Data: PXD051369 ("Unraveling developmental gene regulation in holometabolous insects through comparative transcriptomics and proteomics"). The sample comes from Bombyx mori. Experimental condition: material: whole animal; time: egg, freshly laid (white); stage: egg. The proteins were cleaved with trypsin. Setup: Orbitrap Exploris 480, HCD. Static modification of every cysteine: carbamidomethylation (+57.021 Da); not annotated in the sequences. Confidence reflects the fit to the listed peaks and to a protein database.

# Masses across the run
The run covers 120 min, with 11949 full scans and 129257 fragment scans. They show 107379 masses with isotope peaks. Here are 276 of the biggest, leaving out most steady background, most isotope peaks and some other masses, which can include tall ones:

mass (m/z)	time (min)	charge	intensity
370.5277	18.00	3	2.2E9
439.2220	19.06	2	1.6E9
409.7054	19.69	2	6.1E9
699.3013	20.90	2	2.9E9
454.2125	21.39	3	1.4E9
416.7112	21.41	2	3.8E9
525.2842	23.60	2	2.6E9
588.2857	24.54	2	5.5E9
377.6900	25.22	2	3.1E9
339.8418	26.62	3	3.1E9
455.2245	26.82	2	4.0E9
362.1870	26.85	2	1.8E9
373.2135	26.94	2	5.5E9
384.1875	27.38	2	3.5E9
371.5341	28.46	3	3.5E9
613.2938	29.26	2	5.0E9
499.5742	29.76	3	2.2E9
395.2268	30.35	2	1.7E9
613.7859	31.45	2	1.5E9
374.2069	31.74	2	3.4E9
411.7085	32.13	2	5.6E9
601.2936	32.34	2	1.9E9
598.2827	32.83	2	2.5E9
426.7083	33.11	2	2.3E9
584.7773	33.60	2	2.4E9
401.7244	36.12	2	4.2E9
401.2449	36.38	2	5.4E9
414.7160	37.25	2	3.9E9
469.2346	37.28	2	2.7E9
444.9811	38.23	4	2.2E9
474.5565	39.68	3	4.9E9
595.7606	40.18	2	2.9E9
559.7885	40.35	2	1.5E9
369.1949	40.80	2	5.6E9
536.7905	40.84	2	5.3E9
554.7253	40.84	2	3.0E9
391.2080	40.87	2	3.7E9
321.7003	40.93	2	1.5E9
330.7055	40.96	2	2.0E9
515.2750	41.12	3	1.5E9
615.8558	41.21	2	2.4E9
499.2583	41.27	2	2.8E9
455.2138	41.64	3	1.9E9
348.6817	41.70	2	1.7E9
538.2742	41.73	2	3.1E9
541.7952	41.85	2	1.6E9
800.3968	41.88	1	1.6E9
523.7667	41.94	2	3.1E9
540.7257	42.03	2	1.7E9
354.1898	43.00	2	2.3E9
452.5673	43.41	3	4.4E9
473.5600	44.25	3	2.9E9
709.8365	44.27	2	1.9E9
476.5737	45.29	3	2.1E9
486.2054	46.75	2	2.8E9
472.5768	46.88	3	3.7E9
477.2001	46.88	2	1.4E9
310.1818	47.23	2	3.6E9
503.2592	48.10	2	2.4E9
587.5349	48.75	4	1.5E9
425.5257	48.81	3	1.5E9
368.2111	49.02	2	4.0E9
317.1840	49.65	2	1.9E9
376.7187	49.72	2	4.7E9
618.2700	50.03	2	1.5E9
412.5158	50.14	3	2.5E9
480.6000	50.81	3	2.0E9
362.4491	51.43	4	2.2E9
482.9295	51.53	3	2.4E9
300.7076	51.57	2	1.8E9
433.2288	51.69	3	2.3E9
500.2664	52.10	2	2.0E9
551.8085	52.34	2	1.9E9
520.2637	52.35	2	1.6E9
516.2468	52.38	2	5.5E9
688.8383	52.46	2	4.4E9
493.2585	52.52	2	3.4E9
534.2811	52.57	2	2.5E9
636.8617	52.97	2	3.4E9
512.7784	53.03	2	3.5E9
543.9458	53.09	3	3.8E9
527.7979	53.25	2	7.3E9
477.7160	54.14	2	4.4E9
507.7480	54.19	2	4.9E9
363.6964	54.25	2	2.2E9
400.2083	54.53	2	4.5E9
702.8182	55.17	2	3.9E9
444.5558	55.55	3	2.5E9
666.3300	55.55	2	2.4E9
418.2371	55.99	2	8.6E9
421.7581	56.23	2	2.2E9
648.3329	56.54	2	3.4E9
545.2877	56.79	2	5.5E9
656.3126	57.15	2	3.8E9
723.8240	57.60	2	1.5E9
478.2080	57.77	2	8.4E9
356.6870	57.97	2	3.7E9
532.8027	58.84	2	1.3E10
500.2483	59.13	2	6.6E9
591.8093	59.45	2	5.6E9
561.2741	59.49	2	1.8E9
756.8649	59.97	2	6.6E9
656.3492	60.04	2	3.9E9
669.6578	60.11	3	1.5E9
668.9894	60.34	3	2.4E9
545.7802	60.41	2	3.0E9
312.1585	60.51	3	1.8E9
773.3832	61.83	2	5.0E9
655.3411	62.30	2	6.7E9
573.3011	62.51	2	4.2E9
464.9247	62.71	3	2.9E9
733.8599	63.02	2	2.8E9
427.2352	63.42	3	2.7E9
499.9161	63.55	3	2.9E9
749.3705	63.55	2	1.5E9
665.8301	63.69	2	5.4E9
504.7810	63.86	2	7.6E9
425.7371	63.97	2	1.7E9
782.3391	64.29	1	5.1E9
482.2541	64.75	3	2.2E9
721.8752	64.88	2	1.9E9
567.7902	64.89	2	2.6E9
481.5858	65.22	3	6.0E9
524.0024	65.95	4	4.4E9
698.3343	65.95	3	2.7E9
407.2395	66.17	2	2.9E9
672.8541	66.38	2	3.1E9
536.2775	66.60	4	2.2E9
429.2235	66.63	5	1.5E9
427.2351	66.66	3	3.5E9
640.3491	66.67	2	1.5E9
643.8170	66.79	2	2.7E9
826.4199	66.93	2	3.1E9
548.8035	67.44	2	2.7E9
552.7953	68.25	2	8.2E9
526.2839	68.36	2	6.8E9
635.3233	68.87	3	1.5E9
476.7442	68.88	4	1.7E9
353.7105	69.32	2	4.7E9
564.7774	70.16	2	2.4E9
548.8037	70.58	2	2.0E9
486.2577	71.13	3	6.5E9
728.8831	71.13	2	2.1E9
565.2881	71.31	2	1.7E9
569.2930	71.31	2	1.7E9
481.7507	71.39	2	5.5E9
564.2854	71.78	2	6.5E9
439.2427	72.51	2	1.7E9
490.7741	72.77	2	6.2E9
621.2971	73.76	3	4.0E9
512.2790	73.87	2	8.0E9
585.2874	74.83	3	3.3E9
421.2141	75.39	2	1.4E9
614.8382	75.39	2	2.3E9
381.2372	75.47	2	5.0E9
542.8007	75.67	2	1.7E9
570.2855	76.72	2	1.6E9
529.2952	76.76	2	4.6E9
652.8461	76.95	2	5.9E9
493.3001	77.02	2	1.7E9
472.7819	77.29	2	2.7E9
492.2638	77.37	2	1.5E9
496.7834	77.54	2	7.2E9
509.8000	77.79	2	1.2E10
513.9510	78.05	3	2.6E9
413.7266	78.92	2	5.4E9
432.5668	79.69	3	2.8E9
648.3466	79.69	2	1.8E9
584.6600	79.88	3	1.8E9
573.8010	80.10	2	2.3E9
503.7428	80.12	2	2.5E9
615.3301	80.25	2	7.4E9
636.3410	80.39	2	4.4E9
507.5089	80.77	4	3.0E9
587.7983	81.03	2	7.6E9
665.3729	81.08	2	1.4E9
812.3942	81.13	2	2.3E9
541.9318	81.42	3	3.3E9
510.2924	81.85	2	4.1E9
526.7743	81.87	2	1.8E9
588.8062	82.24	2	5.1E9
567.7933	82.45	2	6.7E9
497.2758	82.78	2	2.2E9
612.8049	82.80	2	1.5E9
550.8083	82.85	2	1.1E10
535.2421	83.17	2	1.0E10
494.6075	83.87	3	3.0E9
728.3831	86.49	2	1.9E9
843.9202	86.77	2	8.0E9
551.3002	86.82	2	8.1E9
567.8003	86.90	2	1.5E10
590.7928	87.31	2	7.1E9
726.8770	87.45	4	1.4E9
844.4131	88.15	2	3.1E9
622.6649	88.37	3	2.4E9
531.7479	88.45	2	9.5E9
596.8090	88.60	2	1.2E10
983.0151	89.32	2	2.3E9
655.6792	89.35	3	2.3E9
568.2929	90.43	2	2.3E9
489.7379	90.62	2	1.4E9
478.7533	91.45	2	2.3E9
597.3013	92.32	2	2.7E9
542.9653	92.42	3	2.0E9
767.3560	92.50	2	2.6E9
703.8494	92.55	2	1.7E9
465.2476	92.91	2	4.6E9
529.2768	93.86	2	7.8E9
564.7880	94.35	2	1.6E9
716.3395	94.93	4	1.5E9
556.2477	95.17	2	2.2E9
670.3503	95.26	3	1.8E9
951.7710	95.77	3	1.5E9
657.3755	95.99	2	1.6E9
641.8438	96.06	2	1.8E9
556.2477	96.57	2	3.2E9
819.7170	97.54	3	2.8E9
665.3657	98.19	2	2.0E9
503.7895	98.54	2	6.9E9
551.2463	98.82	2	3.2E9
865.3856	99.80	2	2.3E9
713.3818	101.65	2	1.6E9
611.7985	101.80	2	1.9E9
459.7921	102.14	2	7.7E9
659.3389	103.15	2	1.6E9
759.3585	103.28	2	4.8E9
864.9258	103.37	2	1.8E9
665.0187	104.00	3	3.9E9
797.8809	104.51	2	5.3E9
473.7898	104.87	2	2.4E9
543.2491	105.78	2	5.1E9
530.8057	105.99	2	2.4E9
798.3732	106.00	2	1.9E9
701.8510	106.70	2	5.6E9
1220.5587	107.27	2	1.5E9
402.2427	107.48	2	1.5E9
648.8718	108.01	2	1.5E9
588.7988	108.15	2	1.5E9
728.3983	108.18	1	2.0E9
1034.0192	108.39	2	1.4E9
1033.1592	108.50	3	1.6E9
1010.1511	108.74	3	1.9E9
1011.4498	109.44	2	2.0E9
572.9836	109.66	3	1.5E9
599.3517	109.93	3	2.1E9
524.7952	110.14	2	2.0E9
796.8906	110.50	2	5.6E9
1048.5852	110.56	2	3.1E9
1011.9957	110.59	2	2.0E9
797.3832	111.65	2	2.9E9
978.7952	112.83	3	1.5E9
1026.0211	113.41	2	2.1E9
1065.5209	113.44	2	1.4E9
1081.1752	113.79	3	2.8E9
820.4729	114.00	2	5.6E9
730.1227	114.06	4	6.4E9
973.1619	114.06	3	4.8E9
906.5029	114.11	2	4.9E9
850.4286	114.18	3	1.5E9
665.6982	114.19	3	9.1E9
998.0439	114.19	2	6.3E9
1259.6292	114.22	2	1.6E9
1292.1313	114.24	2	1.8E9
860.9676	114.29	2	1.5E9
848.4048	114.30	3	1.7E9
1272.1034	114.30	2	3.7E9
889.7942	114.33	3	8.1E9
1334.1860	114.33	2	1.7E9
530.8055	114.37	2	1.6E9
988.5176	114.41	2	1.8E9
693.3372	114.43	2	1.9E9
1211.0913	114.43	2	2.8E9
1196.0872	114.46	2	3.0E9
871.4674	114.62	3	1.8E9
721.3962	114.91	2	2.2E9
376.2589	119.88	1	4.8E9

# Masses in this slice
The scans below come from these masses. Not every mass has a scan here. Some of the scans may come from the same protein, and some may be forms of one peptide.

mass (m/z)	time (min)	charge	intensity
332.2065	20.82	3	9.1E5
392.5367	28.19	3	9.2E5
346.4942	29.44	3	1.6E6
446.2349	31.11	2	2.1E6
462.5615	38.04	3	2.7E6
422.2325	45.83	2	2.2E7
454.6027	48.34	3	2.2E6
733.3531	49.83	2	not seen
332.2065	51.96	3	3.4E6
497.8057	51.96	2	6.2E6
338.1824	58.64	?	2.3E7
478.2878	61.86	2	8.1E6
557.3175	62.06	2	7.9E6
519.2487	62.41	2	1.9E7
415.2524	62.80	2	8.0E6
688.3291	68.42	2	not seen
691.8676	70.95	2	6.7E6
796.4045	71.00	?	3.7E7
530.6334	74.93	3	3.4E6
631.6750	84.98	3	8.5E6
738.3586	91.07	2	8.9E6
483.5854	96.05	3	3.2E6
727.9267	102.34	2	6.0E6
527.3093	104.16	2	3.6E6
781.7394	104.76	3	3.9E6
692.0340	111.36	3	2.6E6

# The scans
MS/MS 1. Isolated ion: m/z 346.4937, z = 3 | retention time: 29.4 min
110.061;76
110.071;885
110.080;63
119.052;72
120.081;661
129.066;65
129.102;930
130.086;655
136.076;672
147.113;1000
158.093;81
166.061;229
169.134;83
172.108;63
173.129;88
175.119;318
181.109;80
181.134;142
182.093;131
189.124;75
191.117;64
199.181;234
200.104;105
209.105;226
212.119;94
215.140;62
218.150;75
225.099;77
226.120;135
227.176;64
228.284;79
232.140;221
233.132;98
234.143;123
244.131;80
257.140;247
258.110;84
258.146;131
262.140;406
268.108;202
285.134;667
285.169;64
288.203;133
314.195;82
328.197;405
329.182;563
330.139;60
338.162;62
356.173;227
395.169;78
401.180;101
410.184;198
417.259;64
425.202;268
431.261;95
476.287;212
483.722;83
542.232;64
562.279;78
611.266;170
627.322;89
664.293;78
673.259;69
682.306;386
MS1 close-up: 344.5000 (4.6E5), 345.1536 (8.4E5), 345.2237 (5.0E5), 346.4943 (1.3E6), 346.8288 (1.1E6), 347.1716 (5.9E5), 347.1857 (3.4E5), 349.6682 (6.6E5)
Interpretation: AFHAGEYDK - 99%
Peak labels:
* 110.07 = H immonium
* 120.08 = F immonium
* 129.07 = internal AG
* 129.10 = y1-H2O
* 130.09 = y1-NH3
* 136.08 = Y immonium
* 147.11 = y1
* 181.11 = internal HA-CO
* 191.12 = a2
* 209.11 = internal HA
* 244.13 = y2-H2O
* 257.14 = internal FH-CO
* 258.11 = internal AGE
* 262.14 = y2
* 285.13 = internal FH
* 338.16 = b3-H2O
* 356.17 = b3
* 395.17 = internal HAGE
* 401.18 = y7-H2O^2
* 410.18 = y7^2
* 425.20 = y3
* 483.72 = y8^2
* 611.27 = y5
* 664.29 = y6-H2O
* 682.31 = y6

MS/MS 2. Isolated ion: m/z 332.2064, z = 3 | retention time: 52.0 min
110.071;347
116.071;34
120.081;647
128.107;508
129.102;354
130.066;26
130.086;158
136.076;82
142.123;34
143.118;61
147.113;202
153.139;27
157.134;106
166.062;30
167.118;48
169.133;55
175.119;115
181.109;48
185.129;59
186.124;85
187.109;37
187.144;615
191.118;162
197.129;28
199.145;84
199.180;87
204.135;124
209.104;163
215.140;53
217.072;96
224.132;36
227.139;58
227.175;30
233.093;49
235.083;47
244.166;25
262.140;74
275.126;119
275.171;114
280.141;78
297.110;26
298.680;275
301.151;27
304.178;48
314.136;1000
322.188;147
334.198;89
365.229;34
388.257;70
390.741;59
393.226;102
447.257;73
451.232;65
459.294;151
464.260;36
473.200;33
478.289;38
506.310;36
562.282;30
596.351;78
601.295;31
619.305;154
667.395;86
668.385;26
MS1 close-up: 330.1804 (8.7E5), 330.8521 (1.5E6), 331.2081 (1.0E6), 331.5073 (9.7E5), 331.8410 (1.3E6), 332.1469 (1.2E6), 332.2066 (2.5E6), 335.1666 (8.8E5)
Interpretation: TLLAHAIAGK - 99%
Peak labels:
* 110.07 = H immonium
* 129.10 = y1-H2O
* 130.09 = y1-NH3
* 147.11 = y1
* 186.12 = y2-H2O
* 187.11 = y2-NH3
* 187.14 = a2
* 197.13 = b2-H2O
* 204.14 = y2
* 215.14 = b2
* 275.17 = y3
* 280.14 = internal AHA
* 298.68 = y6^2
* 304.18 = b6^2
* 322.19 = internal LAH
* 334.20 = y7^2
* 388.26 = y4
* 390.74 = y8^2
* 393.23 = internal LAHA
* 459.29 = y5
* 596.35 = y6
* 667.40 = y7

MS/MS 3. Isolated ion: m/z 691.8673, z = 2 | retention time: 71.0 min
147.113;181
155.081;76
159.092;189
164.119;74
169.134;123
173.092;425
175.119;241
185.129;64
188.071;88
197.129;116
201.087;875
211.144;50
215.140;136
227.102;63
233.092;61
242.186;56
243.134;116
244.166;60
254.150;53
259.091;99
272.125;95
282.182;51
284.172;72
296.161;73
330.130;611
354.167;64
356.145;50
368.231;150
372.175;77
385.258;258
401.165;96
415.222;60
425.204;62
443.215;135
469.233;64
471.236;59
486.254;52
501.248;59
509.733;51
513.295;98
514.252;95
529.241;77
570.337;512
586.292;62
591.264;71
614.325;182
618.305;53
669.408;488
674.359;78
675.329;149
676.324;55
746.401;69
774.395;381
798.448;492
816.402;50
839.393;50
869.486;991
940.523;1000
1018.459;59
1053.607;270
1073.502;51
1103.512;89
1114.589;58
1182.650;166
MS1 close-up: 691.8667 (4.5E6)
Interpretation: AEELAAEVGQPLR - 99%
Peak labels:
* 173.09 = a2
* 175.12 = y1
* 185.13 = internal LA
* 201.09 = b2
* 211.14 = internal PL
* 215.14 = internal EL-CO
* 243.13 = internal EL
* 259.09 = internal EE
* 272.13 = internal AAE
* 330.13 = b3
* 354.17 = internal EEL-H2O
* 368.23 = y3-NH3
* 372.18 = internal EEL
* 385.26 = y3
* 415.22 = a4
* 425.20 = b4-H2O
* 443.22 = b4
* 486.25 = a5
* 514.25 = b5
* 570.34 = y5
* 669.41 = y6
* 798.45 = y7
* 869.49 = y8
* 940.52 = y9
* 1053.61 = y10
* 1182.65 = y11

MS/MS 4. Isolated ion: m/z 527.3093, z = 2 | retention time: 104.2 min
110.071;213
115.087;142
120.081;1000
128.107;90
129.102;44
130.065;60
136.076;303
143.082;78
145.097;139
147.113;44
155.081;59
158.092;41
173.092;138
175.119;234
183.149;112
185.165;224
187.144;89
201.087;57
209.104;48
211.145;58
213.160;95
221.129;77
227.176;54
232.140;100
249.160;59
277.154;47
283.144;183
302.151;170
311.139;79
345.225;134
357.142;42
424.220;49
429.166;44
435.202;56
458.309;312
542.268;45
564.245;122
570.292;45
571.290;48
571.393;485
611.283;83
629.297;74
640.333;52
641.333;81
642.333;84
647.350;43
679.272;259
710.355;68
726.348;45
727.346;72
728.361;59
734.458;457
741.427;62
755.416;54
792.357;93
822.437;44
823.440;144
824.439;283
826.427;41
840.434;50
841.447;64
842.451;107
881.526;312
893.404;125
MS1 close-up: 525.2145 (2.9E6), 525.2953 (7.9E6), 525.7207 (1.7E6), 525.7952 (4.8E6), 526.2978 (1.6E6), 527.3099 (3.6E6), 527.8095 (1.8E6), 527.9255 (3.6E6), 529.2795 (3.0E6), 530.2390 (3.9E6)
Interpretation: ATFYLLLGR - 99%
Peak labels:
* 120.08 = F immonium
* 136.08 = Y immonium
* 145.10 = a2
* 155.08 = b2-H2O
* 158.09 = y1-NH3
* 173.09 = b2
* 175.12 = y1
* 227.18 = internal LL
* 232.14 = y2
* 249.16 = internal YL-CO
* 277.15 = internal YL
* 283.14 = internal FY-CO
* 302.15 = b3-H2O
* 311.14 = internal FY
* 345.23 = y3
* 424.22 = internal FYL
* 458.31 = y4
* 571.39 = y5
* 734.46 = y6
* 881.53 = y7
Apparently also in the isolation window: AAEGLFVTIDEMER/3 at m/z 527.59, with b2 143.08, y3 435.20, y4 564.25, y5 679.27, y6 792.36, y7 893.40

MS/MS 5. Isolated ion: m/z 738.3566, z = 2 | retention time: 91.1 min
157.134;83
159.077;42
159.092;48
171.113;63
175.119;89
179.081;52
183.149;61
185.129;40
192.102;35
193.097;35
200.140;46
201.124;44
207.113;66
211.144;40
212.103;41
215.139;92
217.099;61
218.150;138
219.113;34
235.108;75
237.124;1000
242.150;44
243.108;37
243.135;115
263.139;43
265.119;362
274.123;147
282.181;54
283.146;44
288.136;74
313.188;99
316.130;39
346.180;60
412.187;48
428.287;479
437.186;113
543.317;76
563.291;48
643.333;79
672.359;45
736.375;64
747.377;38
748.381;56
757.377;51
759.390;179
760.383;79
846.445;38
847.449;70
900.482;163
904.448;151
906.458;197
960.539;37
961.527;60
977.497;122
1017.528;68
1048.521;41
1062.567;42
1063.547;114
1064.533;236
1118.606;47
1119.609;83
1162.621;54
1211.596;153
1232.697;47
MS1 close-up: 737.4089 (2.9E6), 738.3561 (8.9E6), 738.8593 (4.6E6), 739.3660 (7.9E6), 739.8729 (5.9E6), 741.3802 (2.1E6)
Interpretation: TYFSAFSEDPIAK - 99%
Peak labels:
* 157.13 = internal IA-CO
* 159.08 = internal SA
* 183.15 = internal PI-CO
* 185.13 = internal IA
* 200.14 = y2-H2O
* 201.12 = y2-NH3
* 207.11 = internal FS-CO
* 211.14 = internal PI
* 217.10 = internal FS-H2O
* 218.15 = y2
* 219.11 = internal AF
* 235.11 = internal FS
* 237.12 = a2
* 265.12 = b2
* 282.18 = internal PIA
* 412.19 = b3
* 428.29 = y4
* 543.32 = y5
* 672.36 = y6
* 759.39 = y7
* 906.46 = y8
* 977.50 = y9
* 1064.53 = y10
* 1211.60 = y11

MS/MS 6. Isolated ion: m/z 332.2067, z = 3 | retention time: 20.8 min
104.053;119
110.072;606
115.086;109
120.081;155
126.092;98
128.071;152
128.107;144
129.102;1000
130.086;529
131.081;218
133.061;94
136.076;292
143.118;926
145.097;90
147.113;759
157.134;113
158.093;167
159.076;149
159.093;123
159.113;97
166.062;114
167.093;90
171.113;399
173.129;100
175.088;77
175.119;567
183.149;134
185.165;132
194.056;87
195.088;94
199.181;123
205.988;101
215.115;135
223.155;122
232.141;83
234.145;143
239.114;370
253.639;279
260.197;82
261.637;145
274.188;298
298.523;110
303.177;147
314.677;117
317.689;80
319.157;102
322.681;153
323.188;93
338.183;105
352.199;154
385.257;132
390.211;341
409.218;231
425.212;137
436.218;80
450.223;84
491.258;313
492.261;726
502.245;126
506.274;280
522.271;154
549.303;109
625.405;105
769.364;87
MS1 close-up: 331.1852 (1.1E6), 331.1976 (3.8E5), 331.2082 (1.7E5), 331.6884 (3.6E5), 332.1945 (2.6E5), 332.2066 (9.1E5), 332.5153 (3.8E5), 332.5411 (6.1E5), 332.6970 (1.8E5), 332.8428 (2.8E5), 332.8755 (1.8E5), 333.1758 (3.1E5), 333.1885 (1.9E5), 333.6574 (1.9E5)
Interpretation: unidentified

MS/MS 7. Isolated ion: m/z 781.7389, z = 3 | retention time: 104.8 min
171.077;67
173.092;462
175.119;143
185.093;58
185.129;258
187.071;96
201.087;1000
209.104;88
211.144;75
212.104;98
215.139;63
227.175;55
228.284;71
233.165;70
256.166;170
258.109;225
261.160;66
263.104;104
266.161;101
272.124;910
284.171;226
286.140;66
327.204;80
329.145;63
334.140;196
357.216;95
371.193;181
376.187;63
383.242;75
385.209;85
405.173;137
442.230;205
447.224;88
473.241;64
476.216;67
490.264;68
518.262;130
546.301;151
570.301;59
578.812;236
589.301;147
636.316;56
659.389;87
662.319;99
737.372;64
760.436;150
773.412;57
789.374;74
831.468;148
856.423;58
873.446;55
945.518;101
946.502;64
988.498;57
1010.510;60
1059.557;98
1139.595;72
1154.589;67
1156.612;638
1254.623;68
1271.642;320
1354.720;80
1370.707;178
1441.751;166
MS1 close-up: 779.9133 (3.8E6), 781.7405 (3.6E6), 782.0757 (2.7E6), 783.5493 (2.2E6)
Interpretation: AEALFDAALAVDPNNATLYVHK - 99%
Peak labels:
* 173.09 = a2
* 185.13 = internal AL
* 187.07 = internal DA
* 201.09 = b2
* 212.10 = internal PN
* 215.14 = internal TL
* 233.17 = internal LF-CO
* 256.17 = internal AAL
* 258.11 = internal DAA
* 261.16 = internal LF
* 263.10 = internal FD
* 266.16 = y2-H2O
* 272.12 = b3
* 284.17 = y2
* 286.14 = internal AVD
* 327.20 = internal AALA
* 334.14 = internal FDA
* 357.22 = a4
* 371.19 = internal DAAL
* 376.19 = internal LFD
* 383.24 = y3
* 385.21 = b4
* 447.22 = internal ALFD
* 546.30 = y4
* 570.30 = y10-NH3^2
* 578.81 = y10^2
* 636.32 = y11^2
* 659.39 = y5
* 760.44 = y6
* 789.37 = b8
* 831.47 = y7
* 945.52 = y8
* 1059.56 = y9
* 1139.60 = y10-NH3
* 1156.61 = y10
* 1254.62 = y11-NH3
* 1271.64 = y11
* 1370.71 = y12
* 1441.75 = y13

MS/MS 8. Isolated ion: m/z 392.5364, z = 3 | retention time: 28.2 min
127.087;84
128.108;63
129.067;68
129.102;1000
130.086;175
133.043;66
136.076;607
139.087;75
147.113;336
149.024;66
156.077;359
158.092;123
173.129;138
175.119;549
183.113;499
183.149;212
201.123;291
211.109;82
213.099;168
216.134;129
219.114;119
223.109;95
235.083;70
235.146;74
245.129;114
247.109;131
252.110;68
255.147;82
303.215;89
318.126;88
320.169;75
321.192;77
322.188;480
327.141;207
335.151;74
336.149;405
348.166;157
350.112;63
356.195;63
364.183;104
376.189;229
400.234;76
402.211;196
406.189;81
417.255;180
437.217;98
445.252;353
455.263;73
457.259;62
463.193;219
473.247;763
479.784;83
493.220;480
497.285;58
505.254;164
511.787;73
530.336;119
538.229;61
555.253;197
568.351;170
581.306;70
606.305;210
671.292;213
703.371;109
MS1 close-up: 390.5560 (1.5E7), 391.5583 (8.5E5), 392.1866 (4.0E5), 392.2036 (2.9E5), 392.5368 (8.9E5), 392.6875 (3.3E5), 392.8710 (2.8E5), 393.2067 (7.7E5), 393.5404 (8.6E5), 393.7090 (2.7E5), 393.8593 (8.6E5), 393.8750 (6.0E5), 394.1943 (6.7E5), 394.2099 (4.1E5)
Interpretation: RSTGAPLSACR - 99%
Peak labels:
* 133.04 = C(cam) immonium
* 158.09 = y1-NH3
* 175.12 = y1
* 318.13 = y2-NH3
* 335.15 = y2
* 402.21 = b4
* 406.19 = y3
* 445.25 = a5
* 473.25 = b5
* 493.22 = y4
* 606.31 = y5

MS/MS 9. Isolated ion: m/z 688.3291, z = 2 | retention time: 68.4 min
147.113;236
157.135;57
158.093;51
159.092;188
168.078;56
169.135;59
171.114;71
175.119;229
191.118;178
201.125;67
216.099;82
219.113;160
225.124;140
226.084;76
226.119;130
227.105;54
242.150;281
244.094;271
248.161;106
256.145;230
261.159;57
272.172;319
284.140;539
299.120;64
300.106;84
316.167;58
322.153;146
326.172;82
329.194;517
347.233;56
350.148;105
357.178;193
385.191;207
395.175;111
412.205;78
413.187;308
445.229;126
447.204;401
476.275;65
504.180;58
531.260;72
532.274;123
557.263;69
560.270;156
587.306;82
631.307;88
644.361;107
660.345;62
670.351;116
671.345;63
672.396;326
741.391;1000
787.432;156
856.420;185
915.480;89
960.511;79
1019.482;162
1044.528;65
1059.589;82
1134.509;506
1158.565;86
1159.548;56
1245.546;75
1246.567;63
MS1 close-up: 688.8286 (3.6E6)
Interpretation: IQDYDPLSDGPR - 99%
Peak labels:
* 158.09 = y1-NH3
* 175.12 = y1
* 225.12 = b2-NH3
* 242.15 = b2
* 272.17 = y2
* 326.17 = internal DPL
* 329.19 = y3
* 357.18 = b3
* 741.39 = y7
* 856.42 = y8
* 1019.48 = y9
* 1134.51 = y10
* 1245.55 = y11-NH3
Apparently also in the isolation window: FANEQDPVEVTK/2 at m/z 688.83, with y1 147.11, b2 219.11, y2 248.16, y4 476.28, y6 672.40, y8 915.48, y9 1044.53, y10 1158.57

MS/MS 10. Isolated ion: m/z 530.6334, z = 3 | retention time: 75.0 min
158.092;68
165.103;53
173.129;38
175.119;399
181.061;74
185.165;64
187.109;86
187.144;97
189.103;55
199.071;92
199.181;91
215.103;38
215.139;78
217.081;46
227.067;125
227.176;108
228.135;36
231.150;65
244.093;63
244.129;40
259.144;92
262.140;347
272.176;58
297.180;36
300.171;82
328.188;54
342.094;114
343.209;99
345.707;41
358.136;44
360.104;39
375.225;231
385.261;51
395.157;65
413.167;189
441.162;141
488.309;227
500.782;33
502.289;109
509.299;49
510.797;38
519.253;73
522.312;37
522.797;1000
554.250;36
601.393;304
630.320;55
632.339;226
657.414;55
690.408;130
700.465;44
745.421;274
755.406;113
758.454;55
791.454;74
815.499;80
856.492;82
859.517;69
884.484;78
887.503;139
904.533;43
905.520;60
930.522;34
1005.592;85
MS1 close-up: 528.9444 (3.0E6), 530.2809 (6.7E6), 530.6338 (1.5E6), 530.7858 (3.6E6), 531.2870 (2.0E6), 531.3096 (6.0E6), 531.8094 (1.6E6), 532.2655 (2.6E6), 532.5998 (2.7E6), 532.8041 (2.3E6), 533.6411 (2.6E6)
Interpretation: INDQITITPHIPAR via the M+1 peak - 99%
Peak labels:
* 158.09 = y1-NH3
* 175.12 = y1
* 228.14 = b2
* 297.18 = y5^2
* 343.21 = y3
* 345.71 = y6^2
* 690.41 = y6
* 791.45 = y7
* 904.53 = y8
* 1005.59 = y9

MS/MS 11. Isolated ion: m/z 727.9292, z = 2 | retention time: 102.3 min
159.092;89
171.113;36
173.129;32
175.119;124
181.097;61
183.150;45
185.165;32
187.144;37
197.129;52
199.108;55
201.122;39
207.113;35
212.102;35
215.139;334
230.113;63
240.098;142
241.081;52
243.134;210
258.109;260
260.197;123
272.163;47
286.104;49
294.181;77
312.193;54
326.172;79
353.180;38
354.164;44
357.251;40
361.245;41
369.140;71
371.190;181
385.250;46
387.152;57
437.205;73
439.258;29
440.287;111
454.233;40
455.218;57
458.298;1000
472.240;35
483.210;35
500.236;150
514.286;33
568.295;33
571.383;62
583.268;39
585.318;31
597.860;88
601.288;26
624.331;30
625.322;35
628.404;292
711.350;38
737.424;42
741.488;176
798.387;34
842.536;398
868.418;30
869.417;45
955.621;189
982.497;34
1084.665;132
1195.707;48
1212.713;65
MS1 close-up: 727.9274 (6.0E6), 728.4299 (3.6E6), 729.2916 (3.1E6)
Interpretation: LEQEITLGIPTLK - 99%
Peak labels:
* 171.11 = internal LG
* 181.10 = internal PT-H2O
* 199.11 = internal PT
* 215.14 = a2
* 230.11 = internal EQ-CO
* 240.10 = internal EQ-H2O
* 243.13 = b2
* 258.11 = internal EQ
* 260.20 = y2
* 272.16 = internal TLG
* 294.18 = internal IPT-H2O
* 312.19 = internal IPT
* 353.18 = b3-H2O
* 354.16 = b3-NH3
* 361.25 = y3
* 369.14 = internal EQE-H2O
* 371.19 = b3
* 387.15 = internal EQE
* 440.29 = y4-H2O
* 458.30 = y4
* 472.24 = a4
* 483.21 = b4-NH3
* 500.24 = b4
* 571.38 = y5
* 597.86 = y11-H2O^2
* 628.40 = y6
* 741.49 = y7
* 842.54 = y8
* 955.62 = y9
* 1084.67 = y10
* 1212.71 = y11

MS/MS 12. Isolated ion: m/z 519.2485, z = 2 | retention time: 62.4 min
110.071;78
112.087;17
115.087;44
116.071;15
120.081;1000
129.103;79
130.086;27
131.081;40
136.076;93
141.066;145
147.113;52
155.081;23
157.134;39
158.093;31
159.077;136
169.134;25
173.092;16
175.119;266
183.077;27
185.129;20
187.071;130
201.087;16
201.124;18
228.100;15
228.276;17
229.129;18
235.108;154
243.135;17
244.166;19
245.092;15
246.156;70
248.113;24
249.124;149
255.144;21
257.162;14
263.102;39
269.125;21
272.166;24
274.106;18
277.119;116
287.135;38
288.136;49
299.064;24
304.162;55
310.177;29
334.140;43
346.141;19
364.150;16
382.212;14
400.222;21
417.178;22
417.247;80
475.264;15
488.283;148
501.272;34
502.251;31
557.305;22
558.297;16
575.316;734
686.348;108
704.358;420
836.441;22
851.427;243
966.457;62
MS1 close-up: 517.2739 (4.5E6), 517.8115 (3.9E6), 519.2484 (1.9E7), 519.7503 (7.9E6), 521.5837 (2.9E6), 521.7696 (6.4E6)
Interpretation: ADFESALER - 99%
Peak labels:
* 112.09 = R-NH3 immonium
* 120.08 = F immonium
* 157.13 = internal AL-CO
* 158.09 = y1-NH3
* 159.08 = a2
* 175.12 = y1
* 185.13 = internal AL
* 187.07 = b2
* 235.11 = internal DF-CO
* 243.14 = internal LE
* 249.12 = internal FE-CO
* 263.10 = internal DF
* 277.12 = internal FE
* 287.14 = y2-NH3
* 304.16 = y2
* 334.14 = b3
* 346.14 = internal FES-H2O
* 364.15 = internal FES
* 400.22 = y3-NH3
* 417.25 = y3
* 488.28 = y4
* 557.31 = y5-H2O
* 575.32 = y5
* 686.35 = y6-H2O
* 704.36 = y6
* 851.43 = y7
* 966.46 = y8

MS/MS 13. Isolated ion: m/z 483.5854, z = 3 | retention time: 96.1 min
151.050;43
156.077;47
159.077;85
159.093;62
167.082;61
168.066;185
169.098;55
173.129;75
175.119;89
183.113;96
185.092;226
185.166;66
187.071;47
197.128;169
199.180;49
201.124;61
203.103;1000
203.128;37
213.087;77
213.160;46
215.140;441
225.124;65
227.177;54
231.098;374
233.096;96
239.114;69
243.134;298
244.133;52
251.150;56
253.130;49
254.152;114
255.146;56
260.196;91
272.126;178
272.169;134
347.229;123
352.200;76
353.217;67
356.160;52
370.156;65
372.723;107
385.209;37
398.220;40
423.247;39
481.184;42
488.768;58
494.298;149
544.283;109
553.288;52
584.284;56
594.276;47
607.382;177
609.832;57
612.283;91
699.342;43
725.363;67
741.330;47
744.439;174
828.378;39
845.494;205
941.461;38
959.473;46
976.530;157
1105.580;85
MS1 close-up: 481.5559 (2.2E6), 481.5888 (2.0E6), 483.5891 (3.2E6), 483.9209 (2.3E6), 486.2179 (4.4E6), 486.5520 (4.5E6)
Interpretation: TELEMTHLFSLK - 99%
Peak labels:
* 173.13 = internal SL-CO
* 183.11 = internal SL-H2O
* 201.12 = internal SL
* 203.10 = a2
* 213.09 = b2-H2O
* 215.14 = internal EL-CO
* 225.12 = internal EL-H2O
* 231.10 = b2
* 233.10 = internal MT
* 239.11 = internal TH
* 243.13 = internal EL
* 251.15 = internal HL
* 260.20 = y2
* 347.23 = y3
* 352.20 = internal THL
* 370.16 = internal MTH
* 372.72 = y6^2
* 398.22 = internal HLF
* 423.25 = y7^2
* 488.77 = y8^2
* 494.30 = y4
* 544.28 = y9-H2O^2
* 553.29 = y9^2
* 607.38 = y5
* 609.83 = y10^2
* 744.44 = y6
* 845.49 = y7
* 976.53 = y8
* 1105.58 = y9

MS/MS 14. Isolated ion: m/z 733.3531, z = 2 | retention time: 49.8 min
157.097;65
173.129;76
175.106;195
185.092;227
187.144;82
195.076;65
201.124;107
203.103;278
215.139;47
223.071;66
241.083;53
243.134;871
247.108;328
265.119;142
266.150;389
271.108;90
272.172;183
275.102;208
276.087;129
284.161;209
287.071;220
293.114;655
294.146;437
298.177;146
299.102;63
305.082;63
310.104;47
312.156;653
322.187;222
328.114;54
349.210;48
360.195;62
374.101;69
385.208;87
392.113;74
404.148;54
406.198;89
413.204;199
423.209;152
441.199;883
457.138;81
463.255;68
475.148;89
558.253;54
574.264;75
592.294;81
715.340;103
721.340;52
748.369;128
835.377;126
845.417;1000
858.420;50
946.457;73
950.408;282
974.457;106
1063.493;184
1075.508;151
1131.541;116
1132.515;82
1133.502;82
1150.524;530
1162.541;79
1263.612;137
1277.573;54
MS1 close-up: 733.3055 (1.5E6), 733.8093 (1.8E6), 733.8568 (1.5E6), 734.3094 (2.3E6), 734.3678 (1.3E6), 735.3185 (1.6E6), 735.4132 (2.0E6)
Interpretation: TTISLDNEENTTK - 99%
Peak labels:
* 175.11 = a2
* 185.09 = b2-H2O
* 203.10 = b2
* 298.18 = b3-H2O
* 349.21 = y3
* 385.21 = b4-H2O
* 463.26 = y4
* 592.29 = y5
* 721.34 = y6
* 835.38 = y7
* 950.41 = y8
* 1063.49 = y9
* 1132.52 = y10-H2O
* 1133.50 = y10-NH3
* 1150.52 = y10
* 1263.61 = y11

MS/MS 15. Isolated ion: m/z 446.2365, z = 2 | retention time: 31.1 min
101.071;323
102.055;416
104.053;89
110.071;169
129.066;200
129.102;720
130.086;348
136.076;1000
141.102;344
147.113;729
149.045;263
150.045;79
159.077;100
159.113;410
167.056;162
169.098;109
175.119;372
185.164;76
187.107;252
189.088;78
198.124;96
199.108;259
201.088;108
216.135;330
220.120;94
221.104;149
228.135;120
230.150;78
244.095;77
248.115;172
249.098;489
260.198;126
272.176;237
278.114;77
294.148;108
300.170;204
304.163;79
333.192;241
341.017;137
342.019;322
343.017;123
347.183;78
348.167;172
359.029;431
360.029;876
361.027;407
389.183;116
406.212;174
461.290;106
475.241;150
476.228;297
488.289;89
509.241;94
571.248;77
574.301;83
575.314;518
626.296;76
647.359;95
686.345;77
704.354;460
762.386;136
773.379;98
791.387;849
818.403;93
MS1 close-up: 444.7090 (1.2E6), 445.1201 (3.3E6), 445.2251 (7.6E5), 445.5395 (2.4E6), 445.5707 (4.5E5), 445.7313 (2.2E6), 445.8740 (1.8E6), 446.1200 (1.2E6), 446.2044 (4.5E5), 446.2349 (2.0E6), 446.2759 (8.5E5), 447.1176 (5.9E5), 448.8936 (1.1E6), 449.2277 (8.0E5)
Interpretation: VSESAIER via the M+1 peak - 99%
Peak labels:
* 102.06 = E immonium
* 159.11 = a2
* 169.10 = b2-H2O
* 175.12 = y1
* 187.11 = b2
* 304.16 = y2
* 488.29 = y4
* 575.31 = y5
* 686.35 = y6-H2O
* 704.35 = y6
* 773.38 = y7-H2O
* 791.39 = y7

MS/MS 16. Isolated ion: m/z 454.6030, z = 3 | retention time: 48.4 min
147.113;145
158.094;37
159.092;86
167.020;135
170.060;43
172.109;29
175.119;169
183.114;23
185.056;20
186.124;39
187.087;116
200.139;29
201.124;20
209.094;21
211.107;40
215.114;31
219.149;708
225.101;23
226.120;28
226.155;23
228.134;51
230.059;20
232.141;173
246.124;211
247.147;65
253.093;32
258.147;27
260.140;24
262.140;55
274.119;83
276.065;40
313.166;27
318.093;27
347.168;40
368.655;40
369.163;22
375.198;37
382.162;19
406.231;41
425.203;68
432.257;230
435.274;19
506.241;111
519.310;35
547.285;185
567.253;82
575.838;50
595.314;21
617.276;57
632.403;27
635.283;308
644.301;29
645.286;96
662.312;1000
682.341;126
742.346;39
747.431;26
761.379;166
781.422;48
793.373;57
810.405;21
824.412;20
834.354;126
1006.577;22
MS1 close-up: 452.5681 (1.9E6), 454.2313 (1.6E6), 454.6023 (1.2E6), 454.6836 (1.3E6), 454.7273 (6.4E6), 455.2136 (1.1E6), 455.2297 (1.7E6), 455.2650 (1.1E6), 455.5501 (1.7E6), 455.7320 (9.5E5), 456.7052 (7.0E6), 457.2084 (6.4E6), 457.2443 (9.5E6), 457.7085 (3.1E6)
Interpretation: LNKPKPNIYFK - 50%
Peak labels:
* 147.11 = y1
* 200.14 = a2
* 211.11 = b2-NH3
* 228.13 = b2
* 435.27 = b4-H2O
* 781.42 = y6
* 1006.58 = y8

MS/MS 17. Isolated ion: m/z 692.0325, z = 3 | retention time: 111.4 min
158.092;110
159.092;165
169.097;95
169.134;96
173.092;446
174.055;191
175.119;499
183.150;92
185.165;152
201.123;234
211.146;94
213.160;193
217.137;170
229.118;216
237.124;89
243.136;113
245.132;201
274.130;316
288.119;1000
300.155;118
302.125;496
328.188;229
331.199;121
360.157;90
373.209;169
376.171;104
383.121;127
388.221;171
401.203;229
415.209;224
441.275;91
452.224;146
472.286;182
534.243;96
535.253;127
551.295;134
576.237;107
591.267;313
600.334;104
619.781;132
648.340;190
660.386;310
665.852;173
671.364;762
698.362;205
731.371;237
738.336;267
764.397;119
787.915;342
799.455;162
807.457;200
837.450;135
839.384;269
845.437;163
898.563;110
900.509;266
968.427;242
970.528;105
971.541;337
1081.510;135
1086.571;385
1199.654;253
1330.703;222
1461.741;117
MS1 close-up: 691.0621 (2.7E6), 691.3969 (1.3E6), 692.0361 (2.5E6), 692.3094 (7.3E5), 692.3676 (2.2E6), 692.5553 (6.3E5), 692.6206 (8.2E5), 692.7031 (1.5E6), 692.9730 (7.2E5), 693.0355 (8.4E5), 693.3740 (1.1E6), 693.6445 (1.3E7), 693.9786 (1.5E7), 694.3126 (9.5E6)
Interpretation: TADLVLMMLDATKPYVHR - 99%
Peak labels:
* 158.09 = y1-NH3
* 173.09 = b2
* 175.12 = y1
* 185.17 = internal LV-CO
* 201.12 = internal DL-CO
* 213.16 = internal LV
* 217.14 = internal LM-CO
* 229.12 = internal DL
* 245.13 = internal LM
* 288.12 = b3
* 300.16 = internal ADL
* 328.19 = internal DLV
* 360.16 = internal MLD
* 373.21 = a4
* 376.17 = internal LMM
* 401.20 = b4
* 441.28 = internal DLVL
* 600.33 = y10^2
* 665.85 = y11^2
* 671.36 = y5
* 731.37 = y12^2
* 787.92 = y13^2
* 799.46 = y6
* 837.45 = y14^2
* 900.51 = y7
* 971.54 = y8
* 1086.57 = y9
* 1199.65 = y10
* 1330.70 = y11
* 1461.74 = y12

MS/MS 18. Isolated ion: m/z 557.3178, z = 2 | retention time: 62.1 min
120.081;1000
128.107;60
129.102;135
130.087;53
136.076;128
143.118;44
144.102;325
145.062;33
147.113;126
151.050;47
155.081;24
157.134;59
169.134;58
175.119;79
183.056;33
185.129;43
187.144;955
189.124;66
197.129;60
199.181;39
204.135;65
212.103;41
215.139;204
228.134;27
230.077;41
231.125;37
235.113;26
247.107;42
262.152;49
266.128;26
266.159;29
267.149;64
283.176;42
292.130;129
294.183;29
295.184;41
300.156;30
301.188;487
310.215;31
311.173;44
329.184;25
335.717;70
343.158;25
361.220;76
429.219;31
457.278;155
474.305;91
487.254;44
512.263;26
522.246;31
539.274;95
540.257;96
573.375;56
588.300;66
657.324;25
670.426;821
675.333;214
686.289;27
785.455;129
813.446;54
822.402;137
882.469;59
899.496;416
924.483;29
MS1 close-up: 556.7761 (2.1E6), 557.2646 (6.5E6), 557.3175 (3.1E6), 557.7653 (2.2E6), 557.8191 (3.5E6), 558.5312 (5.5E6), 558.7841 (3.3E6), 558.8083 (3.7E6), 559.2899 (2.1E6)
Interpretation: TLNDPVIVSR - 99%
Peak labels:
* 175.12 = y1
* 187.14 = a2
* 197.13 = b2-H2O
* 215.14 = b2
* 228.13 = internal LN
* 230.08 = internal ND
* 262.15 = y2
* 301.19 = a3
* 310.22 = internal PVI
* 311.17 = b3-H2O
* 329.18 = b3
* 335.72 = y6^2
* 361.22 = y3
* 457.28 = y4-NH3
* 474.31 = y4
* 573.38 = y5
* 670.43 = y6
* 785.46 = y7
* 882.47 = y8-NH3
* 899.50 = y8
Apparently also in the isolation window: SGFFSTGEPGK/2 at m/z 557.26, with b2 145.06, y1 147.11, y2 204.14, b3 292.13, y5 487.25, y6 588.30, y7 675.33, y8 822.40

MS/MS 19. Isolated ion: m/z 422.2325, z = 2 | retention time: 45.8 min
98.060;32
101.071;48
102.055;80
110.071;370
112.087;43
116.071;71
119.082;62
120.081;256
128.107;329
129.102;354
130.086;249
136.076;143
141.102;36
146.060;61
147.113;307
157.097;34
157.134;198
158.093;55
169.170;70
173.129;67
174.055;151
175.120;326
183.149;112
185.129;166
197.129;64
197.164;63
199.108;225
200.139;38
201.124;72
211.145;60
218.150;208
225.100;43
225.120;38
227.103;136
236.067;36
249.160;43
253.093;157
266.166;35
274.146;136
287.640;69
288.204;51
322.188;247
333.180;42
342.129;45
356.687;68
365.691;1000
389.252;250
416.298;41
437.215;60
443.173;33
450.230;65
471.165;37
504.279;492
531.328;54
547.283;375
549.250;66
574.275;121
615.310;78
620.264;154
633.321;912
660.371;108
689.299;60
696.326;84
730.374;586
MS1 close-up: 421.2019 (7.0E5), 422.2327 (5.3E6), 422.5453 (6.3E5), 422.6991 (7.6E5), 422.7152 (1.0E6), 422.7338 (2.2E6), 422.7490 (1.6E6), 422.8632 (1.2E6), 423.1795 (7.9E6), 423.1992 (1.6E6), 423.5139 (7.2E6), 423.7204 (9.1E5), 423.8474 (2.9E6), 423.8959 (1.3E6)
Interpretation: LPEDTLR - 99%
Peak labels:
* 102.06 = E immonium
* 112.09 = R-NH3 immonium
* 158.09 = y1-NH3
* 175.12 = y1
* 183.15 = a2
* 211.15 = b2
* 288.20 = y2
* 342.13 = internal PED
* 356.69 = y6-H2O^2
* 365.69 = y6^2
* 389.25 = y3
* 504.28 = y4
* 615.31 = y5-H2O
* 633.32 = y5
* 730.37 = y6

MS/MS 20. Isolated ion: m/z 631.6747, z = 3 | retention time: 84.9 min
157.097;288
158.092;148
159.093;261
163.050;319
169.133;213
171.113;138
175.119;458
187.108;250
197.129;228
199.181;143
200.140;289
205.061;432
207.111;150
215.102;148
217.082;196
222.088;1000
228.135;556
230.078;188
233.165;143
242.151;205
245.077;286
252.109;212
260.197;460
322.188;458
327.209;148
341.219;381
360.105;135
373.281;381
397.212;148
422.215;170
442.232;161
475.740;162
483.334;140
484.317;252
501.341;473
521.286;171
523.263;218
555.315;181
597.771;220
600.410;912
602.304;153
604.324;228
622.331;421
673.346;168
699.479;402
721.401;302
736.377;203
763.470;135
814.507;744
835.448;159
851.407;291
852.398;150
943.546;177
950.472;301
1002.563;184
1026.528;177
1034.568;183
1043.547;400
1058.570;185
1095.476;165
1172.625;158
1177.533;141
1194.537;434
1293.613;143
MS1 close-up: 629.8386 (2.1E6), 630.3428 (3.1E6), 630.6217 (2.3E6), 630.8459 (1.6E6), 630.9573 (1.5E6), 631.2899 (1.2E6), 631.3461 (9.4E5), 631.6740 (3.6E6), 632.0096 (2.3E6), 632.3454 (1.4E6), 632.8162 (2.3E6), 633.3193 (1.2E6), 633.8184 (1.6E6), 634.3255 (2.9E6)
Interpretation: VGINHTVNDEDVVQLIK - 99%
Peak labels:
* 157.10 = b2
* 171.11 = internal GI
* 187.11 = internal DV-CO
* 200.14 = internal IN-CO
* 215.10 = internal DV
* 217.08 = internal DE-CO
* 228.14 = internal IN
* 230.08 = internal ND
* 242.15 = internal QL
* 245.08 = internal DE
* 252.11 = internal NH
* 260.20 = y2
* 341.22 = internal VQL
* 360.11 = internal DED
* 373.28 = y3
* 422.22 = internal GINH
* 442.23 = internal DVVQ
* 475.74 = b9^2
* 483.33 = y4-H2O
* 484.32 = y4-NH3
* 501.34 = y4
* 521.29 = b5
* 597.77 = b11^2
* 600.41 = y5
* 604.32 = b6-H2O
* 622.33 = b6
* 699.48 = y6
* 721.40 = b7
* 814.51 = y7
* 835.45 = b8
* 943.55 = y8
* 950.47 = b9
* 1058.57 = y9
* 1172.63 = y10
* 1194.54 = b11
* 1293.61 = b12

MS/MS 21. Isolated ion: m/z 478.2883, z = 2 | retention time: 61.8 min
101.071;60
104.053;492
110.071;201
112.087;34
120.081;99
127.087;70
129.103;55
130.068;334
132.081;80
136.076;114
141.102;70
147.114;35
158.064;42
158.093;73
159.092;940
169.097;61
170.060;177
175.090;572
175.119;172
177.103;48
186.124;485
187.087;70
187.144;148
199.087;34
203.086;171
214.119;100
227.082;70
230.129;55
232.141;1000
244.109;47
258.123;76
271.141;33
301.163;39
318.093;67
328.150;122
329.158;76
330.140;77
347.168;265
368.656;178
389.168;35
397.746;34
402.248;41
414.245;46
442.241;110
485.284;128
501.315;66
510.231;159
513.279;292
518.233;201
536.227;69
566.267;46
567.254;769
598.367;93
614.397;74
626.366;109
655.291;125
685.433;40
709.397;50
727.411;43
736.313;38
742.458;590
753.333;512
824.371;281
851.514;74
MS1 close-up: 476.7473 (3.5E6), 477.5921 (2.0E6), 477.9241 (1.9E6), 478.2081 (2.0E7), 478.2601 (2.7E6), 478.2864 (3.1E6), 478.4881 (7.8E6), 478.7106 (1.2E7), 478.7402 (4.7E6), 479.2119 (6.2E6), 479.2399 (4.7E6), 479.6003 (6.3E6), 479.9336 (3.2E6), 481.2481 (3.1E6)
Interpretation: NVGALVQVR - 99%
Peak labels:
* 101.07 = Q immonium
* 112.09 = R-NH3 immonium
* 158.09 = y1-NH3
* 175.12 = y1
* 186.12 = a2
* 214.12 = b2
* 271.14 = b3
* 402.25 = y3
* 501.32 = y4
* 614.40 = y5
* 685.43 = y6
* 742.46 = y7
Apparently also in the isolation window: RDGLALTLSNDVHGNDGR/4 at m/z 478.24, with y2 232.14, b3 329.16, y3 347.17, b4 442.24, b5 513.28, y5 518.23, b6 626.37, y6 655.29, b7 727.41

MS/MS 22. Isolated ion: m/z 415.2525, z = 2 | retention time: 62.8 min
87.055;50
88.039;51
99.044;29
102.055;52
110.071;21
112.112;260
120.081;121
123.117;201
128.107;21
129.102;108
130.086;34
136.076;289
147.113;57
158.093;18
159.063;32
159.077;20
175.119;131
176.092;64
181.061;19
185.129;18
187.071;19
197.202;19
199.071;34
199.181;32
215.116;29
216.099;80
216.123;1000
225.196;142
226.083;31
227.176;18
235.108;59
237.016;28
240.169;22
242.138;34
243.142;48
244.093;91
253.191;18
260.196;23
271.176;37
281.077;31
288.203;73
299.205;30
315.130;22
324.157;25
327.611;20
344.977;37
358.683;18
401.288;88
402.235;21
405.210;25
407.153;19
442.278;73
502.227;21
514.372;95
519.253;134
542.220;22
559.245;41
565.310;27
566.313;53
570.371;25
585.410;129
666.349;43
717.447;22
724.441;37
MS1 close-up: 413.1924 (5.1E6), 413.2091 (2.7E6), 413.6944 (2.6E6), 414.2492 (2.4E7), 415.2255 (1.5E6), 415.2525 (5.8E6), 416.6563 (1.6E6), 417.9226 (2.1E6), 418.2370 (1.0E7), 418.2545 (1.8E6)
Interpretation: NEALLLR via the M+1 peak - 98%
Peak labels:
* 87.06 = a1
* 102.06 = E immonium
* 158.09 = y1-NH3
* 175.12 = y1
* 216.10 = a2
* 226.08 = b2-H2O
* 244.09 = b2
* 271.18 = y2-NH3
* 288.20 = y2
* 315.13 = b3
* 401.29 = y3
* 514.37 = y4
* 585.41 = y5

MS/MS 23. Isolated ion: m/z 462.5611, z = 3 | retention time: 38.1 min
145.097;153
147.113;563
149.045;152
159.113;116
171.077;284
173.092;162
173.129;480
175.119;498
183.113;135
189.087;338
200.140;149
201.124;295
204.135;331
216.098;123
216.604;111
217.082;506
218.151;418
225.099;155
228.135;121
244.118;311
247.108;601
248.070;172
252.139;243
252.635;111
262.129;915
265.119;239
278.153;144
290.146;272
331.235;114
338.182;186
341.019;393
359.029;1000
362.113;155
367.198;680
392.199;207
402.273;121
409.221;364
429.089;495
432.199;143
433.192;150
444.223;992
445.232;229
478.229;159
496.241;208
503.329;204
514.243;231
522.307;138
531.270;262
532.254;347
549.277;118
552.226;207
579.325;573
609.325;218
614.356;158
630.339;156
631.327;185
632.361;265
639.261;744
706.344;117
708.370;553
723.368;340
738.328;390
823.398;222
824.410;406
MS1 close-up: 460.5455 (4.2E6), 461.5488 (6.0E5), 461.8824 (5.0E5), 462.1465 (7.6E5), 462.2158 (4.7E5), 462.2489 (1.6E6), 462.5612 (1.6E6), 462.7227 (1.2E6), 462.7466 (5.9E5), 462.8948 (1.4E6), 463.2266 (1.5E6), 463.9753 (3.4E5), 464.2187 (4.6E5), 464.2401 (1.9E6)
Interpretation: QPHSVVVSCNMK - 99%
Peak labels:
* 147.11 = y1
* 216.60 = b4-H2O^2
* 278.15 = y2
* 362.11 = internal SCN
* 392.20 = y3
* 409.22 = b8-NH3^2
* 432.20 = b4-H2O
* 531.27 = b5-H2O
* 532.25 = b5-NH3
* 549.28 = b5
* 552.23 = y4
* 630.34 = b6-H2O
* 631.33 = b6-NH3
* 639.26 = y5
* 738.33 = y6

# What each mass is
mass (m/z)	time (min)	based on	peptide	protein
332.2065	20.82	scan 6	unknown	-
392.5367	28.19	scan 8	RSTGAPLSACR	Putative defense protein (Q008X1)
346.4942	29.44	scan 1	AFHAGEYDK	Mitochondrial import receptor subunit TOM70 (A0A8R2AK54)
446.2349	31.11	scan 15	VSESAIER via the M+1 peak	Mitochondrial import receptor subunit TOM70 (A0A8R2AK54)
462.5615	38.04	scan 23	QPHSVVVSCNMK	Developmentally-regulated GTP-binding protein 2 (A0A8R2AQA5)
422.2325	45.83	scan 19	LPEDTLR	Putative defense protein (Q008X1)
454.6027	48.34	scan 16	LNKPKPNIYFK (uncertain)	Developmentally-regulated GTP-binding protein 2 (A0A8R2AQA5), if the peptide is right
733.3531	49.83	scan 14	TTISLDNEENTTK	Mitochondrial import receptor subunit TOM70 (A0A8R2AK54)
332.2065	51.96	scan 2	TLLAHAIAGK	AAA+ ATPase domain-containing protein (A0A8R2HQM3)
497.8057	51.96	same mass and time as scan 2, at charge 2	TLLAHAIAGK	AAA+ ATPase domain-containing protein (A0A8R2HQM3)
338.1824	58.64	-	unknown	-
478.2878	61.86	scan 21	NVGALVQVR	Mitochondrial import receptor subunit TOM70 (A0A8R2AK54)
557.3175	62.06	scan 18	TLNDPVIVSR	AAA+ ATPase domain-containing protein (A0A8R2HQM3)
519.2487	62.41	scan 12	ADFESALER	Mitochondrial import receptor subunit TOM70 (A0A8R2AK54)
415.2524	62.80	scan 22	NEALLLR via the M+1 peak	Mitochondrial import receptor subunit TOM70 (A0A8R2AK54)
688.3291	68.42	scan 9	IQDYDPLSDGPR	Lasp (G8GE18)
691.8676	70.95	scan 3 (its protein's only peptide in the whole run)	AEELAAEVGQPLR	MPN domain-containing protein (A0A8R2AGE5) (rests on one peptide)
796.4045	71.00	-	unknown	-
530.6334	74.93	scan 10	INDQITITPHIPAR via the M+1 peak	AAA+ ATPase domain-containing protein (A0A8R2HQM3)
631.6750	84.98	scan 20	VGINHTVNDEDVVQLIK	Developmentally-regulated GTP-binding protein 2 (A0A8R2AQA5)
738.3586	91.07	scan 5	TYFSAFSEDPIAK	Mitochondrial import receptor subunit TOM70 (A0A8R2AK54)
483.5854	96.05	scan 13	TELEMTHLFSLK	Mitochondrial import receptor subunit TOM70 (A0A8R2AK54)
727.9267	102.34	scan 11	LEQEITLGIPTLK	AAA+ ATPase domain-containing protein (A0A8R2HQM3)
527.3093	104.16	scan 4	ATFYLLLGR	Mitochondrial import receptor subunit TOM70 (A0A8R2AK54)
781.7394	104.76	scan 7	AEALFDAALAVDPNNATLYVHK	Mitochondrial import receptor subunit TOM70 (A0A8R2AK54)
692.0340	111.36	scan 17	TADLVLMMLDATKPYVHR	Developmentally-regulated GTP-binding protein 2 (A0A8R2AQA5)

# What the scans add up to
- Scans 1, 4, 5, 7, 12, 13, 14, 15, 21 and 22: 10 peptides of Mitochondrial import receptor subunit TOM70 (A0A8R2AK54). These scans cover residues 50-70, 81-89, 216-228, 269-284, 393-410, 434-455 and 516-527 of its 547 residues.
- Scans 2, 10, 11 and 18: 4 peptides of AAA+ ATPase domain-containing protein (A0A8R2HQM3). These scans cover residues 11-20, 148-161, 256-265 and 368-380 of its 864 residues.
- Scans 8 and 19: 2 peptides of Putative defense protein (Q008X1). These scans cover residues 24-34 and 74-80 of its 171 residues.
- Scans 17, 20 and 23: 3 peptides of Developmentally-regulated GTP-binding protein 2 (101739147, A0A8R2AQA5). These scans cover residues 139-156, 262-273 and 347-363 of its 364 residues. Scan 16 may belong here too.